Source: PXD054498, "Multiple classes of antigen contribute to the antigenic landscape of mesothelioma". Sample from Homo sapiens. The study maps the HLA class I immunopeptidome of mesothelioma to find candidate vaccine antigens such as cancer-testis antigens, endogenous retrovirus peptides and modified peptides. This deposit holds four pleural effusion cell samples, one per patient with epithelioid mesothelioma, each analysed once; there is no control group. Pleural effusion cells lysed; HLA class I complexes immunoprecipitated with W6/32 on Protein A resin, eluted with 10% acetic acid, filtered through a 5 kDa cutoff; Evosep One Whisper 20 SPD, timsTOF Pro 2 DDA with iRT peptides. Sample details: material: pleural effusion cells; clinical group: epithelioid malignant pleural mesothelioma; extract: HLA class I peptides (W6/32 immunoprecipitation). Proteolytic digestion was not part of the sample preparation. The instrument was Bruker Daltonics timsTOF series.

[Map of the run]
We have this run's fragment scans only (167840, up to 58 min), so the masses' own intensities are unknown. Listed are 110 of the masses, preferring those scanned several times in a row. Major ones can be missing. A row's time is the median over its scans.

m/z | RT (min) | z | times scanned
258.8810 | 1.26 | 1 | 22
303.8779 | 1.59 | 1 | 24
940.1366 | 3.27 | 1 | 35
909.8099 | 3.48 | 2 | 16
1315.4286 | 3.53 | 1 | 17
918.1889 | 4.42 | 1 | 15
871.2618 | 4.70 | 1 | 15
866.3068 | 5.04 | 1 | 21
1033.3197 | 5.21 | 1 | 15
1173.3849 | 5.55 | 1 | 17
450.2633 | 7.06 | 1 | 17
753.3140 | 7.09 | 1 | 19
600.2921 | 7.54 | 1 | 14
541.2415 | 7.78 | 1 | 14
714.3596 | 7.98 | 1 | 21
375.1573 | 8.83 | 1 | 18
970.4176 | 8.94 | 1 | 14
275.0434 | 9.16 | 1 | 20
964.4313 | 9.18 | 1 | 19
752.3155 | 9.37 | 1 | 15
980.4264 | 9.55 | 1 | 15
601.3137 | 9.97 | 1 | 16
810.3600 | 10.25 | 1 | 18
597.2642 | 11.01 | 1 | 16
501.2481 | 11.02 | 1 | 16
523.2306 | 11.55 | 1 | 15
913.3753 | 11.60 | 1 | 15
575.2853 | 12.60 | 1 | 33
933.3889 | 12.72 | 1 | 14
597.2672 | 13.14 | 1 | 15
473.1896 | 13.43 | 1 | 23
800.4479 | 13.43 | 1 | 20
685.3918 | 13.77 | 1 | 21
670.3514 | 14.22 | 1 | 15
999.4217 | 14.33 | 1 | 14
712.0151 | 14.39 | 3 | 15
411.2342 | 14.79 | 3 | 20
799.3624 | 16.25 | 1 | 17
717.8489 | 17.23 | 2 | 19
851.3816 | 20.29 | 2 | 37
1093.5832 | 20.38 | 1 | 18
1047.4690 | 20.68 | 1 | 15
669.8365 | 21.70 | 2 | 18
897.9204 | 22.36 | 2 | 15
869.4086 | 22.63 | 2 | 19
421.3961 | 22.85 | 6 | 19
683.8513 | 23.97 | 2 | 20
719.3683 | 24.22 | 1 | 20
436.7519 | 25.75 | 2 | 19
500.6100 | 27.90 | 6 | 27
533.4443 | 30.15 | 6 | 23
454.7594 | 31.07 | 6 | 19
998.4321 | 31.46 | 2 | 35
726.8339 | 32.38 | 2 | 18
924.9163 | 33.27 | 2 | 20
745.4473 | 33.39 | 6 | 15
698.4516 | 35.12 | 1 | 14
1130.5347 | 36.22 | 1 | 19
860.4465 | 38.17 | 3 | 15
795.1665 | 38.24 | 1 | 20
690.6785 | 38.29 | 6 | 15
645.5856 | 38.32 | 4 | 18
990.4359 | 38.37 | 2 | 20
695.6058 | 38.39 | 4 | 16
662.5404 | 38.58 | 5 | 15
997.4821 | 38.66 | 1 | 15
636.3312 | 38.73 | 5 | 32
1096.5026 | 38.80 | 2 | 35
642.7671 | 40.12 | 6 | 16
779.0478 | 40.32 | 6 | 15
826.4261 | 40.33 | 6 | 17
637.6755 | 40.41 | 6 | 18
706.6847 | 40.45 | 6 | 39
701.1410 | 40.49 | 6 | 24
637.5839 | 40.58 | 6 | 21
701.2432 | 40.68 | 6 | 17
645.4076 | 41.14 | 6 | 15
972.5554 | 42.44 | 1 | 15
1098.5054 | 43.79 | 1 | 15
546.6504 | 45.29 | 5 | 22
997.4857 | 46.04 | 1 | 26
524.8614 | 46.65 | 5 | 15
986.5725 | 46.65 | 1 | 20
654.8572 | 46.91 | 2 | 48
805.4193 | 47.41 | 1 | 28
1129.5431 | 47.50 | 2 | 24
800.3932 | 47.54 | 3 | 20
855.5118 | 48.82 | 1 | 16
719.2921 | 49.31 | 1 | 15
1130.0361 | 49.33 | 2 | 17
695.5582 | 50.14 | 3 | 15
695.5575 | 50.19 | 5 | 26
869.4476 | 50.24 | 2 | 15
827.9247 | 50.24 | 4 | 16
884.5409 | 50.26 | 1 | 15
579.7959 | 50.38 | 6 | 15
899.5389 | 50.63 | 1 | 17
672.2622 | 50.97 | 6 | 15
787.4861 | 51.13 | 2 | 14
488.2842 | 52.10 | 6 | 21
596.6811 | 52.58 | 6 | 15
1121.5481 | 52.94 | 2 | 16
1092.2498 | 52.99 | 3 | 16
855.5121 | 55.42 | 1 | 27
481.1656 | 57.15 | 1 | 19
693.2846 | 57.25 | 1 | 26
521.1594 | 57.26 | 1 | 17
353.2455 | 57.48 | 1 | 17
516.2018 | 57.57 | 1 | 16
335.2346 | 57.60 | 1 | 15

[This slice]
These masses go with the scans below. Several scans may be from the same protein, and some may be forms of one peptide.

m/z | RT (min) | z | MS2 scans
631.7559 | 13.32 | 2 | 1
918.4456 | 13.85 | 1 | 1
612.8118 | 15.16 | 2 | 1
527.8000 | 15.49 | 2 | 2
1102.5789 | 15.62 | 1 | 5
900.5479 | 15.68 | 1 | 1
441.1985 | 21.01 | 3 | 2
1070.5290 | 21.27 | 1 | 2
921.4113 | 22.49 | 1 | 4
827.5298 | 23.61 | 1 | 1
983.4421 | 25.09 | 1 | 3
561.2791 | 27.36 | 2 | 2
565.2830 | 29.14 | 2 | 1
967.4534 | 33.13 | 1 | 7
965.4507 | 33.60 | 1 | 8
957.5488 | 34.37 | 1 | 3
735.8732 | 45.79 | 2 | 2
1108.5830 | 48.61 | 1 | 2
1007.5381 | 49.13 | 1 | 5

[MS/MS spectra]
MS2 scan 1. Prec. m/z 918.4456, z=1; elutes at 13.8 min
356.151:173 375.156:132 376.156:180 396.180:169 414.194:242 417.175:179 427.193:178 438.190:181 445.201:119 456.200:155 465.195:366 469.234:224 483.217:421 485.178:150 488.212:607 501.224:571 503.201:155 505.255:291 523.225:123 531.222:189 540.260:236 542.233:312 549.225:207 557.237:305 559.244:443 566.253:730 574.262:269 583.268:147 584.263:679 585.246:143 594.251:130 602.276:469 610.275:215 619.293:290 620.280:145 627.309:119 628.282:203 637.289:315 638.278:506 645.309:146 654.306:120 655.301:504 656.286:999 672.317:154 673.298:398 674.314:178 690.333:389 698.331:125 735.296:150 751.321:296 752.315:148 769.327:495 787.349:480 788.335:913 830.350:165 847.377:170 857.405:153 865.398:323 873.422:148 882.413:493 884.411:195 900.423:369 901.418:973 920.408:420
Rank 1: EVANSTANL (prob. 99%)
Identified fragments: 396.180 [b4-H2O] | 414.194 [b4] | 483.217 [b5-H2O] | 501.224 [b5] | 505.255 [y5] | 584.263 [b6-H2O] | 585.246 [b6-NH3] | 602.276 [b6] | 619.293 [y6] | 655.301 [b7-H2O] | 656.286 [b7-NH3] | 672.317 [y7-H2O] | 690.333 [y7] | 787.349 [b8] | 900.423 [precursor-H2O] | 901.418 [precursor-NH3]

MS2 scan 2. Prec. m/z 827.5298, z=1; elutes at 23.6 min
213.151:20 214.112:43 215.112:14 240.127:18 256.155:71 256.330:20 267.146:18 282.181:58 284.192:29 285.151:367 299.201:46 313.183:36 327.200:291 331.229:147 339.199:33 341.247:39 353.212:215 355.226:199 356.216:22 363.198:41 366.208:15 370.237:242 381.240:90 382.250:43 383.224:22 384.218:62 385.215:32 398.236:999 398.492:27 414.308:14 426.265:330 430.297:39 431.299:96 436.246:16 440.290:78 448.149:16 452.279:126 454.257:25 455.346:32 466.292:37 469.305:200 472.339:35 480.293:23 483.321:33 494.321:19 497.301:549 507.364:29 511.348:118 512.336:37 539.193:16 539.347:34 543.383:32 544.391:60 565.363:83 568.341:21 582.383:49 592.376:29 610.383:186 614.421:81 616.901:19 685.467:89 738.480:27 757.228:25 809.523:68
Rank 1: AAAALVLKA (prob. 99%)
Identified fragments: 214.112 [b3] | 215.112 [b3 M+1] | 267.146 [b4-H2O] | 284.192 [internal-ALV] | 285.151 [b4] | 327.200 [internal-AAAL] | 331.229 [y3] | 341.247 [internal-VLK] | 355.226 [internal-AALV] | 370.237 [a5] | 398.236 [b5] | 430.297 [y4] | 469.305 [a6] | 497.301 [b6] | 543.383 [y5] | 582.383 [a7] | 592.376 [b7-H2O] | 610.383 [b7] | 614.421 [y6] | 738.480 [b8] | 809.523 [precursor-H2O]

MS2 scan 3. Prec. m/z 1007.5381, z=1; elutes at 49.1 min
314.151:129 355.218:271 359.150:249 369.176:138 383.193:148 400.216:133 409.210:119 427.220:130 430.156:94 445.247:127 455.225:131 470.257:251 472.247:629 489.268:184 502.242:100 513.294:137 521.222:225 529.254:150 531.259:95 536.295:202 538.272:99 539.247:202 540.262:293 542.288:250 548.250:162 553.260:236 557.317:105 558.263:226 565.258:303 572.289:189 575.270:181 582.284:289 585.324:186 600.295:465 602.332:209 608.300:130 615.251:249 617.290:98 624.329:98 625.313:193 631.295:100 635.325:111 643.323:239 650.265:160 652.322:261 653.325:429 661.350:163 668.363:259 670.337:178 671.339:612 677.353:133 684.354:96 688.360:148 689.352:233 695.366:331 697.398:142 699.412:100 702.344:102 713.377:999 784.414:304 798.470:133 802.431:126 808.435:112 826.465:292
Rank 1: AESALQLLY (prob. 99%)
Identified fragments: 359.150 [b4] | 400.216 [internal-SALQ] | 472.247 [b5] | 536.295 [y4] | 582.284 [b6-H2O] | 600.295 [b6] | 695.366 [b7-H2O] | 713.377 [b7] | 798.470 [a8] | 808.435 [b8-H2O] | 826.465 [b8]

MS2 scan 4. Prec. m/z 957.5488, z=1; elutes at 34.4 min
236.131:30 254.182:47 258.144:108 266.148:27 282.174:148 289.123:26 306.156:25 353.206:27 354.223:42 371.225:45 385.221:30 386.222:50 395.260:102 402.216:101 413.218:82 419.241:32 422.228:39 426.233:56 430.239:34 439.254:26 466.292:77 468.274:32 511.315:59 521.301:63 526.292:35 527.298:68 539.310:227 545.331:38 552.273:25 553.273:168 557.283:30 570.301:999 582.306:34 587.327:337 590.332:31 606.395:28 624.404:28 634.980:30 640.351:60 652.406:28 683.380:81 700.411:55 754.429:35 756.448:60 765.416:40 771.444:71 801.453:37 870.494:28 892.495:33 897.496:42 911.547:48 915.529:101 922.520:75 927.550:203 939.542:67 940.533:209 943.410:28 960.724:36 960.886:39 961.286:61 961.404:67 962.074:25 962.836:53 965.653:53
Rank 1: SVALPAIMR (prob. 99%)
Identified fragments: 258.144 [b3] | 282.174 [internal-ALP] | 306.156 [y2] | 353.206 [b4-H2O] | 371.225 [b4] | 395.260 [internal-LPAI] | 413.218 [internal-PAIM] | 419.241 [y3] | 468.274 [b5] | 511.315 [a6] | 521.301 [b6-H2O] | 539.310 [b6] | 570.301 [y5-NH3] | 587.327 [y5] | 624.404 [a7] | 652.406 [b7] | 683.380 [y6-NH3] | 700.411 [y6] | 754.429 [y7-NH3] | 765.416 [b8-H2O] | 771.444 [y7] | 870.494 [y8] | 939.542 [precursor-H2O] | 940.533 [precursor-NH3]

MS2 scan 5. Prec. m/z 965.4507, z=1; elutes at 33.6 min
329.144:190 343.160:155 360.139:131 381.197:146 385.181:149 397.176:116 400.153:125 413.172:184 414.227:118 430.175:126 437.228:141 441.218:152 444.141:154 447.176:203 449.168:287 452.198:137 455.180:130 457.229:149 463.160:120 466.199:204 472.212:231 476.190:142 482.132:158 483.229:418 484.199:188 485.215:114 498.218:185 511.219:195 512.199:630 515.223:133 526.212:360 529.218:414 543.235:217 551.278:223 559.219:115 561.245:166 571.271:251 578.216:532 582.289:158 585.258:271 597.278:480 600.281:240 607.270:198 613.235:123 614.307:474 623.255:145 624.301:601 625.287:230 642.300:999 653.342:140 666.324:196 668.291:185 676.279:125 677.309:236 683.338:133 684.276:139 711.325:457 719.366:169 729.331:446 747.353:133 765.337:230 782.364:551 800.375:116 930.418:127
Rank 1: EAVDNLSAF (prob. 99%)
Identified fragments: 329.144 [internal-VDN] | 343.160 [internal-DNL] | 397.176 [b4-H2O] | 437.228 [y4] | 511.219 [b5-H2O] | 512.199 [b5-NH3] | 529.218 [b5] | 551.278 [y5] | 614.307 [a6] | 624.301 [b6-H2O] | 625.287 [b6-NH3] | 642.300 [b6] | 666.324 [y6] | 711.325 [b7-H2O] | 729.331 [b7] | 747.353 [y7-H2O] | 782.364 [b8-H2O] | 800.375 [b8]

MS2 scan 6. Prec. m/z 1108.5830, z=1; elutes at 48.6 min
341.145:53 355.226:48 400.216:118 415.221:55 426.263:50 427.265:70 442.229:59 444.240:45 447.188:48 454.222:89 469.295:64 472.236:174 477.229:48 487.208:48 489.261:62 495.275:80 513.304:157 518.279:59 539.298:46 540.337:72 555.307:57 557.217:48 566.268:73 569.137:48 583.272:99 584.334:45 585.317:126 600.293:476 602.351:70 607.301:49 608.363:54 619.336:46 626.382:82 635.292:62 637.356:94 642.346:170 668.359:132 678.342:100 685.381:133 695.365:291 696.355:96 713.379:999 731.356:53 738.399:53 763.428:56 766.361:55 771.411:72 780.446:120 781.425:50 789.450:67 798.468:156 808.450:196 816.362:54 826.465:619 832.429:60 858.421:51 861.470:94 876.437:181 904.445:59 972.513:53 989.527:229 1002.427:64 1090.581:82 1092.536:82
Compared with scan 3, the neutral mass is about 101.04 Da heavier. The peaks in common include scan 3's b5, b6, b7 and b8.
Rank 1: AESALQLLYT (prob. 99%)
Identified fragments: 400.216 [internal-SALQ] | 426.263 [internal-ALQL] | 444.240 [a5] | 454.222 [b5-H2O] | 472.236 [b5] | 583.272 [b6-NH3] | 600.293 [b6] | 619.336 [y5-H2O] | 637.356 [y5] | 685.381 [a7] | 695.365 [b7-H2O] | 696.355 [b7-NH3] | 713.379 [b7] | 798.468 [a8] | 808.450 [b8-H2O] | 826.465 [b8] | 972.513 [b9-NH3] | 989.527 [b9] | 1090.581 [precursor-H2O]

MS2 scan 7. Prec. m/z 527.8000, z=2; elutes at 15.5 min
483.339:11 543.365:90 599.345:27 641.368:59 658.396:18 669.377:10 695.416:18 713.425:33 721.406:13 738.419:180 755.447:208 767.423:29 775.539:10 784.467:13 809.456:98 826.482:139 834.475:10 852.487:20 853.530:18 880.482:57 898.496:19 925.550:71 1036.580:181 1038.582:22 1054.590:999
Rank 1: EVAPDVRLR (prob. 99%)
Identified fragments: 543.365 [y4] | 641.368 [y5-NH3] | 658.396 [y5] | 738.419 [y6-NH3] | 755.447 [y6] | 809.456 [y7-NH3] | 826.482 [y7] | 852.487 [a8] | 880.482 [b8] | 925.550 [y8] | 1054.590 [precursor]

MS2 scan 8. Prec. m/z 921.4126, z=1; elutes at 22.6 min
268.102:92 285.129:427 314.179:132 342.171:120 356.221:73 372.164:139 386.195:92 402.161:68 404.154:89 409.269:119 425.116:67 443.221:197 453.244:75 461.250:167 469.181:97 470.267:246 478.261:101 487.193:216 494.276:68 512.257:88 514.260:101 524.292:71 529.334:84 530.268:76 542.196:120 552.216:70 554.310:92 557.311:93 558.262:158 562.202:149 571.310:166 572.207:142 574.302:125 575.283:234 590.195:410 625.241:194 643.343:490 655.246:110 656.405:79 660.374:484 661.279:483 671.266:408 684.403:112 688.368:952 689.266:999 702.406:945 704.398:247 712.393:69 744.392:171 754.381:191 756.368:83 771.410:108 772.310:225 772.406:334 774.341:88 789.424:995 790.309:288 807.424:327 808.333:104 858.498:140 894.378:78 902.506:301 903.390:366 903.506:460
Rank 1: FHSDCVTL (prob. 99%)
Identified fragments: 285.129 [b2] | 372.164 [b3] | 469.181 [b4-H2O] | 487.193 [b4] | 562.202 [a5] | 590.195 [b5] | 661.279 [a6] | 671.266 [b6-H2O] | 689.266 [b6] | 772.310 [b7-H2O] | 774.341 [y7] | 790.309 [b7] | 903.390 [precursor-H2O]

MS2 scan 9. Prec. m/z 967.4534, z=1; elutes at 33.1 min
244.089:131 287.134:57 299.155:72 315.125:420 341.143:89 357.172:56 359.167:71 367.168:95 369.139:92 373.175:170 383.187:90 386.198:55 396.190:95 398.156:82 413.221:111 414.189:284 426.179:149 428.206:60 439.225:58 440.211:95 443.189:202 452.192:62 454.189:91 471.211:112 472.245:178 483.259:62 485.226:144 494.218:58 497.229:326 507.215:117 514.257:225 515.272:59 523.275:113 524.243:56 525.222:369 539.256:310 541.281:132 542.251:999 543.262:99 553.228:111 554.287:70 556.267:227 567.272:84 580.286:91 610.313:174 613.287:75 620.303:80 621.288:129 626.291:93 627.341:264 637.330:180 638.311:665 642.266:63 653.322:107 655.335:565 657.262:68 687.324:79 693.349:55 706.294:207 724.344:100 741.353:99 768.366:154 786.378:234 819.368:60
Rank 1: NEAVGALMY (prob. 99%)
Identified fragments: 244.089 [b2] | 287.134 [a3] | 315.125 [b3] | 357.172 [internal-EAVG] | 386.198 [a4] | 396.190 [b4-H2O] | 414.189 [b4] | 454.189 [b5-NH3] | 471.211 [b5] | 497.229 [y4] | 514.257 [a6] | 524.243 [b6-H2O] | 525.222 [b6-NH3] | 542.251 [b6] | 543.262 [b6 M+1] | 627.341 [a7] | 637.330 [b7-H2O] | 638.311 [b7-NH3] | 653.322 [y6] | 655.335 [b7] | 724.344 [y7] | 768.366 [b8-H2O] | 786.378 [b8]

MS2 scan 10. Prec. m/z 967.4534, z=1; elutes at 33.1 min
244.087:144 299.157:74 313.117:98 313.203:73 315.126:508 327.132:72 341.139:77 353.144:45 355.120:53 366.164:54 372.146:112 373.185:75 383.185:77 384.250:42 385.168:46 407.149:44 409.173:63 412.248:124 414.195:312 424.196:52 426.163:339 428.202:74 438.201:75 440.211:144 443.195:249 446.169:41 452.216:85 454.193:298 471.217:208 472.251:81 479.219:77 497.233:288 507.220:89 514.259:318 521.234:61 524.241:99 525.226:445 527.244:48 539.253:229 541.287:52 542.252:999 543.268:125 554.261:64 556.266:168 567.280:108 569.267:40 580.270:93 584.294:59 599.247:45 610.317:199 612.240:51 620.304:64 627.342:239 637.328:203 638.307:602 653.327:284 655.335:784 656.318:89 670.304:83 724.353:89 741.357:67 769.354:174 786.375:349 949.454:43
The same precursor as scan 9 and at about the same time. The peaks in common include that scan's b4, b5, b6, b7, b8, y4, y6 and y7.
Rank 1: NEAVGALMY (prob. 99%)
Identified fragments: 244.087 [b2] | 313.117 [y2] | 315.126 [b3] | 373.185 [internal-GALM] | 414.195 [b4] | 454.193 [b5-NH3] | 471.217 [b5] | 497.233 [y4] | 514.259 [a6] | 524.241 [b6-H2O] | 525.226 [b6-NH3] | 542.252 [b6] | 554.261 [y5] | 627.342 [a7] | 637.328 [b7-H2O] | 638.307 [b7-NH3] | 653.327 [y6] | 655.335 [b7] | 724.353 [y7] | 769.354 [b8-NH3] | 786.375 [b8] | 949.454 [precursor-H2O]

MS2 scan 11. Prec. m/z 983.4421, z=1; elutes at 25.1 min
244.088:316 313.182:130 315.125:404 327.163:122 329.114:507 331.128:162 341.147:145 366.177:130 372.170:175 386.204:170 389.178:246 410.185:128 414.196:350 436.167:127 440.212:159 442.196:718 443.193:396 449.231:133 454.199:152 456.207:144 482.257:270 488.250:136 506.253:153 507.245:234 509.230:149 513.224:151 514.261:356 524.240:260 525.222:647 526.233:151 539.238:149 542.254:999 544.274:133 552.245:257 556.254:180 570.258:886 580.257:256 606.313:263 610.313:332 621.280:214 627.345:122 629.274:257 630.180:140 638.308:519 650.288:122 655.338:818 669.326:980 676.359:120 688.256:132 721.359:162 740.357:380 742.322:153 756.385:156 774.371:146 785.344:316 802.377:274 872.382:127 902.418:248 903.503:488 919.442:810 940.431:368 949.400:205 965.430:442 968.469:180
Relative to scan 9, the neutral mass is about 15.99 Da heavier. Recurring here: that scan's b2, b3, b4, b6 and b7. Moved by the same mass: scan 9's b8 to 802.377, y4 to 513.224, y6 to 669.326.
Rank 1: NEAVGALM(+15.99)Y (prob. 99%)
Identified fragments: 244.088 [b2] | 315.125 [b3] | 329.114 [y2] | 386.204 [a4] | 389.178 [internal-GALM(+15.99)] | 414.196 [b4] | 442.196 [y3] | 443.193 [y3 M+1] | 449.231 [y4-CH4SO] | 454.199 [b5-NH3] | 506.253 [y5-CH4SO] | 513.224 [y4] | 514.261 [a6] | 524.240 [b6-H2O] | 525.222 [b6-NH3] | 526.233 [b6-NH3 M+1] | 542.254 [b6] | 570.258 [y5] | 627.345 [a7] | 638.308 [b7-NH3] | 655.338 [b7] | 669.326 [y6] | 676.359 [y7-CH4SO] | 740.357 [y7] | 774.371 [a8] | 785.344 [b8-NH3] | 802.377 [b8] | 919.442 [precursor-CH4SO] | 965.430 [precursor-H2O]

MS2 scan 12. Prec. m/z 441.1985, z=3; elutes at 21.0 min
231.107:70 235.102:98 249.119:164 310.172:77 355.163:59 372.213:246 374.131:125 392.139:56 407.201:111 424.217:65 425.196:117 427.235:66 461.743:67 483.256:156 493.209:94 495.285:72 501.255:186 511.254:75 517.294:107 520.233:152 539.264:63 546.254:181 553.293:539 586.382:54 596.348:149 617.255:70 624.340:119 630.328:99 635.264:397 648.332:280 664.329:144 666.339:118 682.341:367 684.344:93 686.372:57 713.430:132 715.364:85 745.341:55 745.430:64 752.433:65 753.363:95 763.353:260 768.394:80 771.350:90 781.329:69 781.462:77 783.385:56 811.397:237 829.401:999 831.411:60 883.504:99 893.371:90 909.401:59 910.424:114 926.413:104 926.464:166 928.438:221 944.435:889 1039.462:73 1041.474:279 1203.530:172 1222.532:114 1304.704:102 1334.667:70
Rank 1: TEFDFEKDKY (prob. 99%)
Identified fragments: 310.172 [y2] | 374.131 [internal-EFD-H2O] | 392.139 [internal-EFD] | 407.201 [y3-H2O] | 425.196 [y3] | 520.233 [internal-DFEK] | 546.254 [y8(2+)] | 553.293 [y4] | 664.329 [y5-H2O] | 682.341 [y5] | 811.397 [y6-H2O] | 829.401 [y6] | 926.413 [y7-H2O] | 944.435 [y7] | 1203.530 [y9-NH3]

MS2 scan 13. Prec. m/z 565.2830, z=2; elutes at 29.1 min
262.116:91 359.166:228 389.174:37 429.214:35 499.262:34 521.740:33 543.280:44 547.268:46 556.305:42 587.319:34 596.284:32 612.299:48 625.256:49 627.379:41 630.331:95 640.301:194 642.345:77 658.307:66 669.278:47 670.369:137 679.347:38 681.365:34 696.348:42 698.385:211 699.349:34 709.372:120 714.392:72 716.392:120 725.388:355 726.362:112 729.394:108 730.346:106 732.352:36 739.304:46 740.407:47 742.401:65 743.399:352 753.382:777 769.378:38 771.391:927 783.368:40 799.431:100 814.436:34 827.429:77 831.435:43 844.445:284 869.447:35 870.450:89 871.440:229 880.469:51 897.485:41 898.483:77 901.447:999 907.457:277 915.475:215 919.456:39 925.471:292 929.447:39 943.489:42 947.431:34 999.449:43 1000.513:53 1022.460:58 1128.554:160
Rank 1: EVGDRTLPGW (prob. 99%)
Identified fragments: 262.116 [y2] | 359.166 [y3] | 640.301 [b6-H2O] | 658.307 [b6] | 729.394 [y6] | 743.399 [a7] | 753.382 [b7-H2O] | 771.391 [b7] | 901.447 [y8] | 907.457 [b9-H2O] | 925.471 [b9] | 1000.513 [y9]

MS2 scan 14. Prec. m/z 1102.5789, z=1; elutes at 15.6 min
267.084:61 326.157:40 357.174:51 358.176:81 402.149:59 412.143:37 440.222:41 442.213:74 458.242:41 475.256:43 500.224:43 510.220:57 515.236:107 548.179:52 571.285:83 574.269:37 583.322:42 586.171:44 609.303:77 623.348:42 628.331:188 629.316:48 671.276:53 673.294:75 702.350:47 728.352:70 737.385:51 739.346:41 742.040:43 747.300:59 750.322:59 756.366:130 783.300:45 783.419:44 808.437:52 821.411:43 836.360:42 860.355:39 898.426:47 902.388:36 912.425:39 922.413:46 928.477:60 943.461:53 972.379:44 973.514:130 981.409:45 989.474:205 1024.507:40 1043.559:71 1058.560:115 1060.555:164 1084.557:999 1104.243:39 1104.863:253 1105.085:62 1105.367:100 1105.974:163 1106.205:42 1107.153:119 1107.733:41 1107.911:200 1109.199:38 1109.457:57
Rank 1: ESAGGLIQTAR (prob. 98%)
Identified fragments: 402.149 [b5] | 475.256 [y4] | 515.236 [b6] | 628.331 [b7] | 739.346 [b8-NH3] | 756.366 [b8] | 928.477 [b10] | 973.514 [y10] | 1084.557 [precursor-H2O]

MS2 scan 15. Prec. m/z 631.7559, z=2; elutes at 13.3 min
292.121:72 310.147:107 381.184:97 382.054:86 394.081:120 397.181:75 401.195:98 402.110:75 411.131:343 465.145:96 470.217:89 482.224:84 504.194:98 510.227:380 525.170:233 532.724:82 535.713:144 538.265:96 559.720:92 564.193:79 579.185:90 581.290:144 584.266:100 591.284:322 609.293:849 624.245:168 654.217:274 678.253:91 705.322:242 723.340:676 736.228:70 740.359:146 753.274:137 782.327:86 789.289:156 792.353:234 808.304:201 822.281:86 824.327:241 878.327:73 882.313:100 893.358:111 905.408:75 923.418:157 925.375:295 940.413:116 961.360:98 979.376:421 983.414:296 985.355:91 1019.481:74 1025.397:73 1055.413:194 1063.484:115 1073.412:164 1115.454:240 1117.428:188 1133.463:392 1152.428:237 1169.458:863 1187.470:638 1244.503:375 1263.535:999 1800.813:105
Rank 1: unidentified

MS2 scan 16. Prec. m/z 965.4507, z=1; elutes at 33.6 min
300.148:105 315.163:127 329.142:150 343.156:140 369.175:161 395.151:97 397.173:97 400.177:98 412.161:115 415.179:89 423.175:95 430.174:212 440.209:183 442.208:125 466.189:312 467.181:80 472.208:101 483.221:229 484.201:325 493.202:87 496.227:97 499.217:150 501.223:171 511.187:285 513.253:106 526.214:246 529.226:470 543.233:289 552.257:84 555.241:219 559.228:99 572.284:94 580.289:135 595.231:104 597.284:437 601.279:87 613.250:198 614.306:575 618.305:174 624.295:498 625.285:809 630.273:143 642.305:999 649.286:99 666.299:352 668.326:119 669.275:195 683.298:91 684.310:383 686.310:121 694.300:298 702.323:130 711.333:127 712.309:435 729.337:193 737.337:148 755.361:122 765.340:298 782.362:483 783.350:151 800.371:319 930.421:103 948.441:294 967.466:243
The same precursor as scan 5 and at about the same time. Recurring here: scan 5's b5, b6, b7 and b8.
Rank 1: EAVDNLSAF (prob. 99%)
Identified fragments: 300.148 [b3] | 315.163 [internal-NLS] | 329.142 [internal-VDN] | 343.156 [internal-DNL] | 397.173 [b4-H2O] | 400.177 [internal-AVDN] | 415.179 [b4] | 501.223 [a5] | 529.226 [b5] | 614.306 [a6] | 624.295 [b6-H2O] | 625.285 [b6-NH3] | 642.305 [b6] | 649.286 [y6-NH3] | 666.299 [y6] | 711.333 [b7-H2O] | 712.309 [b7-NH3] | 729.337 [b7] | 782.362 [b8-H2O] | 783.350 [b8-NH3] | 800.371 [b8]

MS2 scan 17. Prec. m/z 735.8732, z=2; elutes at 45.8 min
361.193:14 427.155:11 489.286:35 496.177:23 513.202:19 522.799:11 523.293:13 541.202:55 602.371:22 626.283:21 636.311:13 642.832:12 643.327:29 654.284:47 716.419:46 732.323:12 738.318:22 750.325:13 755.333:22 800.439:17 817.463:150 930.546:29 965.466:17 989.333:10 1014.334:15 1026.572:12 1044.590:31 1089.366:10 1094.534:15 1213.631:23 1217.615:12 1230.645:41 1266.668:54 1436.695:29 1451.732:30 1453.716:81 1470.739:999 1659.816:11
Rank 1: (-17.03)-QEWNLTNIKRW (prob. 99%)
Identified fragments: 361.193 [y2] | 427.155 [b3] | 489.286 [y3] | 513.202 [a4] | 522.799 [y8(2+)] | 523.293 [y8(2+) M+1] | 541.202 [b4] | 602.371 [y4] | 626.283 [a5] | 654.284 [b5] | 716.419 [y5] | 738.318 [b6-NH3] | 755.333 [b6] | 800.439 [y6-NH3] | 817.463 [y6] | 930.546 [y7] | 1026.572 [y8-H2O] | 1044.590 [y8] | 1213.631 [y9-NH3] | 1230.645 [y9] | 1266.668 [b10] | 1470.739 [precursor]

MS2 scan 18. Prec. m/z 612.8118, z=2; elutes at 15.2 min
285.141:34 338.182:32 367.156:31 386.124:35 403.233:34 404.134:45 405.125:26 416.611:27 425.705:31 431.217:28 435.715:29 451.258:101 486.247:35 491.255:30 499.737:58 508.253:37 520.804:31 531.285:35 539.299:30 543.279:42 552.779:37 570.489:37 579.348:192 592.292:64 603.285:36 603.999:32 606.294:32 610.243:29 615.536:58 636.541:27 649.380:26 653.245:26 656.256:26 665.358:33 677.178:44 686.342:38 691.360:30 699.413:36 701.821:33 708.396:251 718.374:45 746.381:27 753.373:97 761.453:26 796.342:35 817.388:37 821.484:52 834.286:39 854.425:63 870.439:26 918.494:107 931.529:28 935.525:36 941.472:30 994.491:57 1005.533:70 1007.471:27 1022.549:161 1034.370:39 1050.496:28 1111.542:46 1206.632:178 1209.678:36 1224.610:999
Rank 1: DSSNLEKIYR (prob. 99%)
Identified fragments: 338.182 [y2] | 386.124 [b4-H2O] | 404.134 [b4] | 435.715 [b8-NH3(2+)] | 451.258 [y3] | 579.348 [y4] | 691.360 [y5-NH3] | 708.396 [y5] | 821.484 [y6] | 918.494 [y7-NH3] | 935.525 [y7] | 1005.533 [y8-NH3] | 1022.549 [y8] | 1050.496 [b9] | 1224.610 [precursor]

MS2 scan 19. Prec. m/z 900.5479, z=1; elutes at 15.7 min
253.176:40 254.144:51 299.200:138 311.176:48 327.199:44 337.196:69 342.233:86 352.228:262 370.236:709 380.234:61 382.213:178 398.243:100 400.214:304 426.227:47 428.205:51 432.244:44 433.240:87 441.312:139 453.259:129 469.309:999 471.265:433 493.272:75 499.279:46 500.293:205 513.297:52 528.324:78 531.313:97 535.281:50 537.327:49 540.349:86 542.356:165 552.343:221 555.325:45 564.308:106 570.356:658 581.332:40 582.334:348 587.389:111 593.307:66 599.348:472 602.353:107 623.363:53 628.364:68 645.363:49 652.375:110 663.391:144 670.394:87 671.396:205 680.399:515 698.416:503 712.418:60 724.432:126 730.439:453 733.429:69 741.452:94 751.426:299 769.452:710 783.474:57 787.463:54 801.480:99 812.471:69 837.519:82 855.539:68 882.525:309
Rank 1: VAKAVTQAL (prob. 99%)
Identified fragments: 299.200 [b3] | 352.228 [b4-H2O] | 370.236 [b4] | 400.214 [internal-AVTQ] | 432.244 [y4] | 441.312 [a5] | 469.309 [b5] | 513.297 [y5-H2O] | 531.313 [y5] | 542.356 [a6] | 552.343 [b6-H2O] | 570.356 [b6] | 602.353 [y6] | 680.399 [b7-H2O] | 698.416 [b7] | 712.418 [y7-H2O] | 730.439 [y7] | 741.452 [a8] | 751.426 [b8-H2O] | 769.452 [b8] | 783.474 [y8-H2O] | 801.480 [y8] | 882.525 [precursor-H2O]

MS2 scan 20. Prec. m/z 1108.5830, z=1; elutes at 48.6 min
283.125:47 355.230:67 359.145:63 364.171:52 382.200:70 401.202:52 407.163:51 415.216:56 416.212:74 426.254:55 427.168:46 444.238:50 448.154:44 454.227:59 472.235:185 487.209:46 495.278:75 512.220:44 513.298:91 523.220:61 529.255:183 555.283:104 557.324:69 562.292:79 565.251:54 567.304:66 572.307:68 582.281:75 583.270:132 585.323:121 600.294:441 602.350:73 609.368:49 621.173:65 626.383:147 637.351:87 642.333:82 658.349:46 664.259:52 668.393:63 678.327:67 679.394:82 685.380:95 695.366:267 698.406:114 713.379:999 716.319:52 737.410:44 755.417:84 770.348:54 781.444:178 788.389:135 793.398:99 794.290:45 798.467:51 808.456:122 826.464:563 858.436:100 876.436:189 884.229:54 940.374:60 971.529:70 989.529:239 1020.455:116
The same precursor as scan 6 and at about the same time. The peaks in common include that scan's b5, b6, b7, b8, b9 and y5.
Rank 1: AESALQLLYT (prob. 99%)
Identified fragments: 283.125 [y2] | 355.230 [internal-LQL] | 359.145 [b4] | 401.202 [internal-ESAL] | 444.238 [a5] | 454.227 [b5-H2O] | 472.235 [b5] | 572.307 [a6] | 582.281 [b6-H2O] | 583.270 [b6-NH3] | 600.294 [b6] | 637.351 [y5] | 685.380 [a7] | 695.366 [b7-H2O] | 713.379 [b7] | 798.467 [a8] | 808.456 [b8-H2O] | 826.464 [b8] | 971.529 [b9-H2O] | 989.529 [b9]

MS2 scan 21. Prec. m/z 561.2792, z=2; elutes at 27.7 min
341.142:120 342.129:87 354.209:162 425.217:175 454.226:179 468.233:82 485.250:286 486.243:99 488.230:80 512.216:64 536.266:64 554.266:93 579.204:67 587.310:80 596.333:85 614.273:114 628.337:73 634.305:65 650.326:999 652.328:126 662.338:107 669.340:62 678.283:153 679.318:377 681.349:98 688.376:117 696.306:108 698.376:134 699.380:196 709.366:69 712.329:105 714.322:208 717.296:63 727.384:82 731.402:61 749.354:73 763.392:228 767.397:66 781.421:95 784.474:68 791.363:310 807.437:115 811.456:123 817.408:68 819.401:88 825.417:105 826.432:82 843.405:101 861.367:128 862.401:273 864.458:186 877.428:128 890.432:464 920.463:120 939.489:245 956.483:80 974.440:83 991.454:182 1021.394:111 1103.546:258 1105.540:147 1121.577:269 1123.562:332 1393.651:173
Rank 1: QETLPQKMF (prob. 99%)
Identified fragments: 341.142 [b3-H2O] | 342.129 [b3-NH3] | 354.209 [internal-PQK] | 425.217 [y3] | 454.226 [b4-H2O] | 485.250 [internal-PQKM] | 650.326 [y5] | 679.318 [b6-H2O] | 763.392 [y6] | 807.437 [b7-H2O] | 825.417 [b7] | 826.432 [b7 M+1] | 864.458 [y7] | 956.483 [b8]

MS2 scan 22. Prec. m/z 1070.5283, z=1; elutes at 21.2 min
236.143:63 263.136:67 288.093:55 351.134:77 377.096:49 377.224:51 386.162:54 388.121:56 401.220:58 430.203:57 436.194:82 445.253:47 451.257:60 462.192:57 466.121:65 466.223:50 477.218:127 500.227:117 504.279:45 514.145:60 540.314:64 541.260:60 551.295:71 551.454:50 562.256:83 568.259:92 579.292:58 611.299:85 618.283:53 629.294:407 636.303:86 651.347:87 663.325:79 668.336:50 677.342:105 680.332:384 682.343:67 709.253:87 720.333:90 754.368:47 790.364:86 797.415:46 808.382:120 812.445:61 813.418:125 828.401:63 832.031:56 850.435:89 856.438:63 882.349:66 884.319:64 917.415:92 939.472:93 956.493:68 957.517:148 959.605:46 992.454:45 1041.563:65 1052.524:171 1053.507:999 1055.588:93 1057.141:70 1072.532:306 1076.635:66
Rank 1: QEALHTQML (prob. 99%)
Identified fragments: 263.136 [y2] | 562.256 [b5-NH3] | 579.292 [b5] | 611.299 [y5-H2O] | 629.294 [y5] | 663.325 [b6-NH3] | 680.332 [b6] | 790.364 [b7-H2O] | 808.382 [b7] | 813.418 [y7] | 1052.524 [precursor-H2O] | 1053.507 [precursor-NH3]

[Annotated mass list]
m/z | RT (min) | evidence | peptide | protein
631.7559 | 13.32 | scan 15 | unlabelled | -
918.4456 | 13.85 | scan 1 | EVANSTANL | TLN1 (or a close relative)
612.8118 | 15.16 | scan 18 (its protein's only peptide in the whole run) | DSSNLEKIYR | SIK1 (rests on one peptide)
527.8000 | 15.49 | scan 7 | EVAPDVRLR | TLN1
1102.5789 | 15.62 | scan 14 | ESAGGLIQTAR | TLN1
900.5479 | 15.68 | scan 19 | VAKAVTQAL | TLN1
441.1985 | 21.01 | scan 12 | TEFDFEKDKY | MORC3
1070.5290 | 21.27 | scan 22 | QEALHTQML | TLN1
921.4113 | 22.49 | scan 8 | FHSDCVTL | CTBP1
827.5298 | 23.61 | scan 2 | AAAALVLKA | TLN1
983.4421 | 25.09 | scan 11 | NEAVGALM(+15.99)Y | CTBP1
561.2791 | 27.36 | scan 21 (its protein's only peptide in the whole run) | QETLPQKMF | TBK1 (rests on one peptide)
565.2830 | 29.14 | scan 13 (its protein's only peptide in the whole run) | EVGDRTLPGW | IRF3 (rests on one peptide)
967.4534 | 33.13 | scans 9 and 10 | NEAVGALMY | CTBP1
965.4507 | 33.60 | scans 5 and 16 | EAVDNLSAF | TLN1
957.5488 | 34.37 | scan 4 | SVALPAIMR | TLN1
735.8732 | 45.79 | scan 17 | (-17.03)-QEWNLTNIKRW | TLN1
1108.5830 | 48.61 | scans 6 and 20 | AESALQLLYT | TLN1
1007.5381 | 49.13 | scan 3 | AESALQLLY | TLN1

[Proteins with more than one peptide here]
- Scans 1, 2, 3, 4, 5, 6, 7, 14, 16, 17, 19, 20 and 22: 11 peptides of Talin-1 (TLN1, Q9Y490). These scans cover residues 349-359, 446-454, 678-686, 1188-1196, 1531-1539, 1567-1575, 1608-1618, 1695-1703, 1769-1778 and 2227-2235 of its 2541 residues. 1 of the peptides could also come from a close relative.
- Scans 8, 9, 10 and 11: 2 peptides of C-terminal-binding protein 1 (CTBP1, Q13363). These scans cover residues 68-76 and 228-235 of its 440 residues.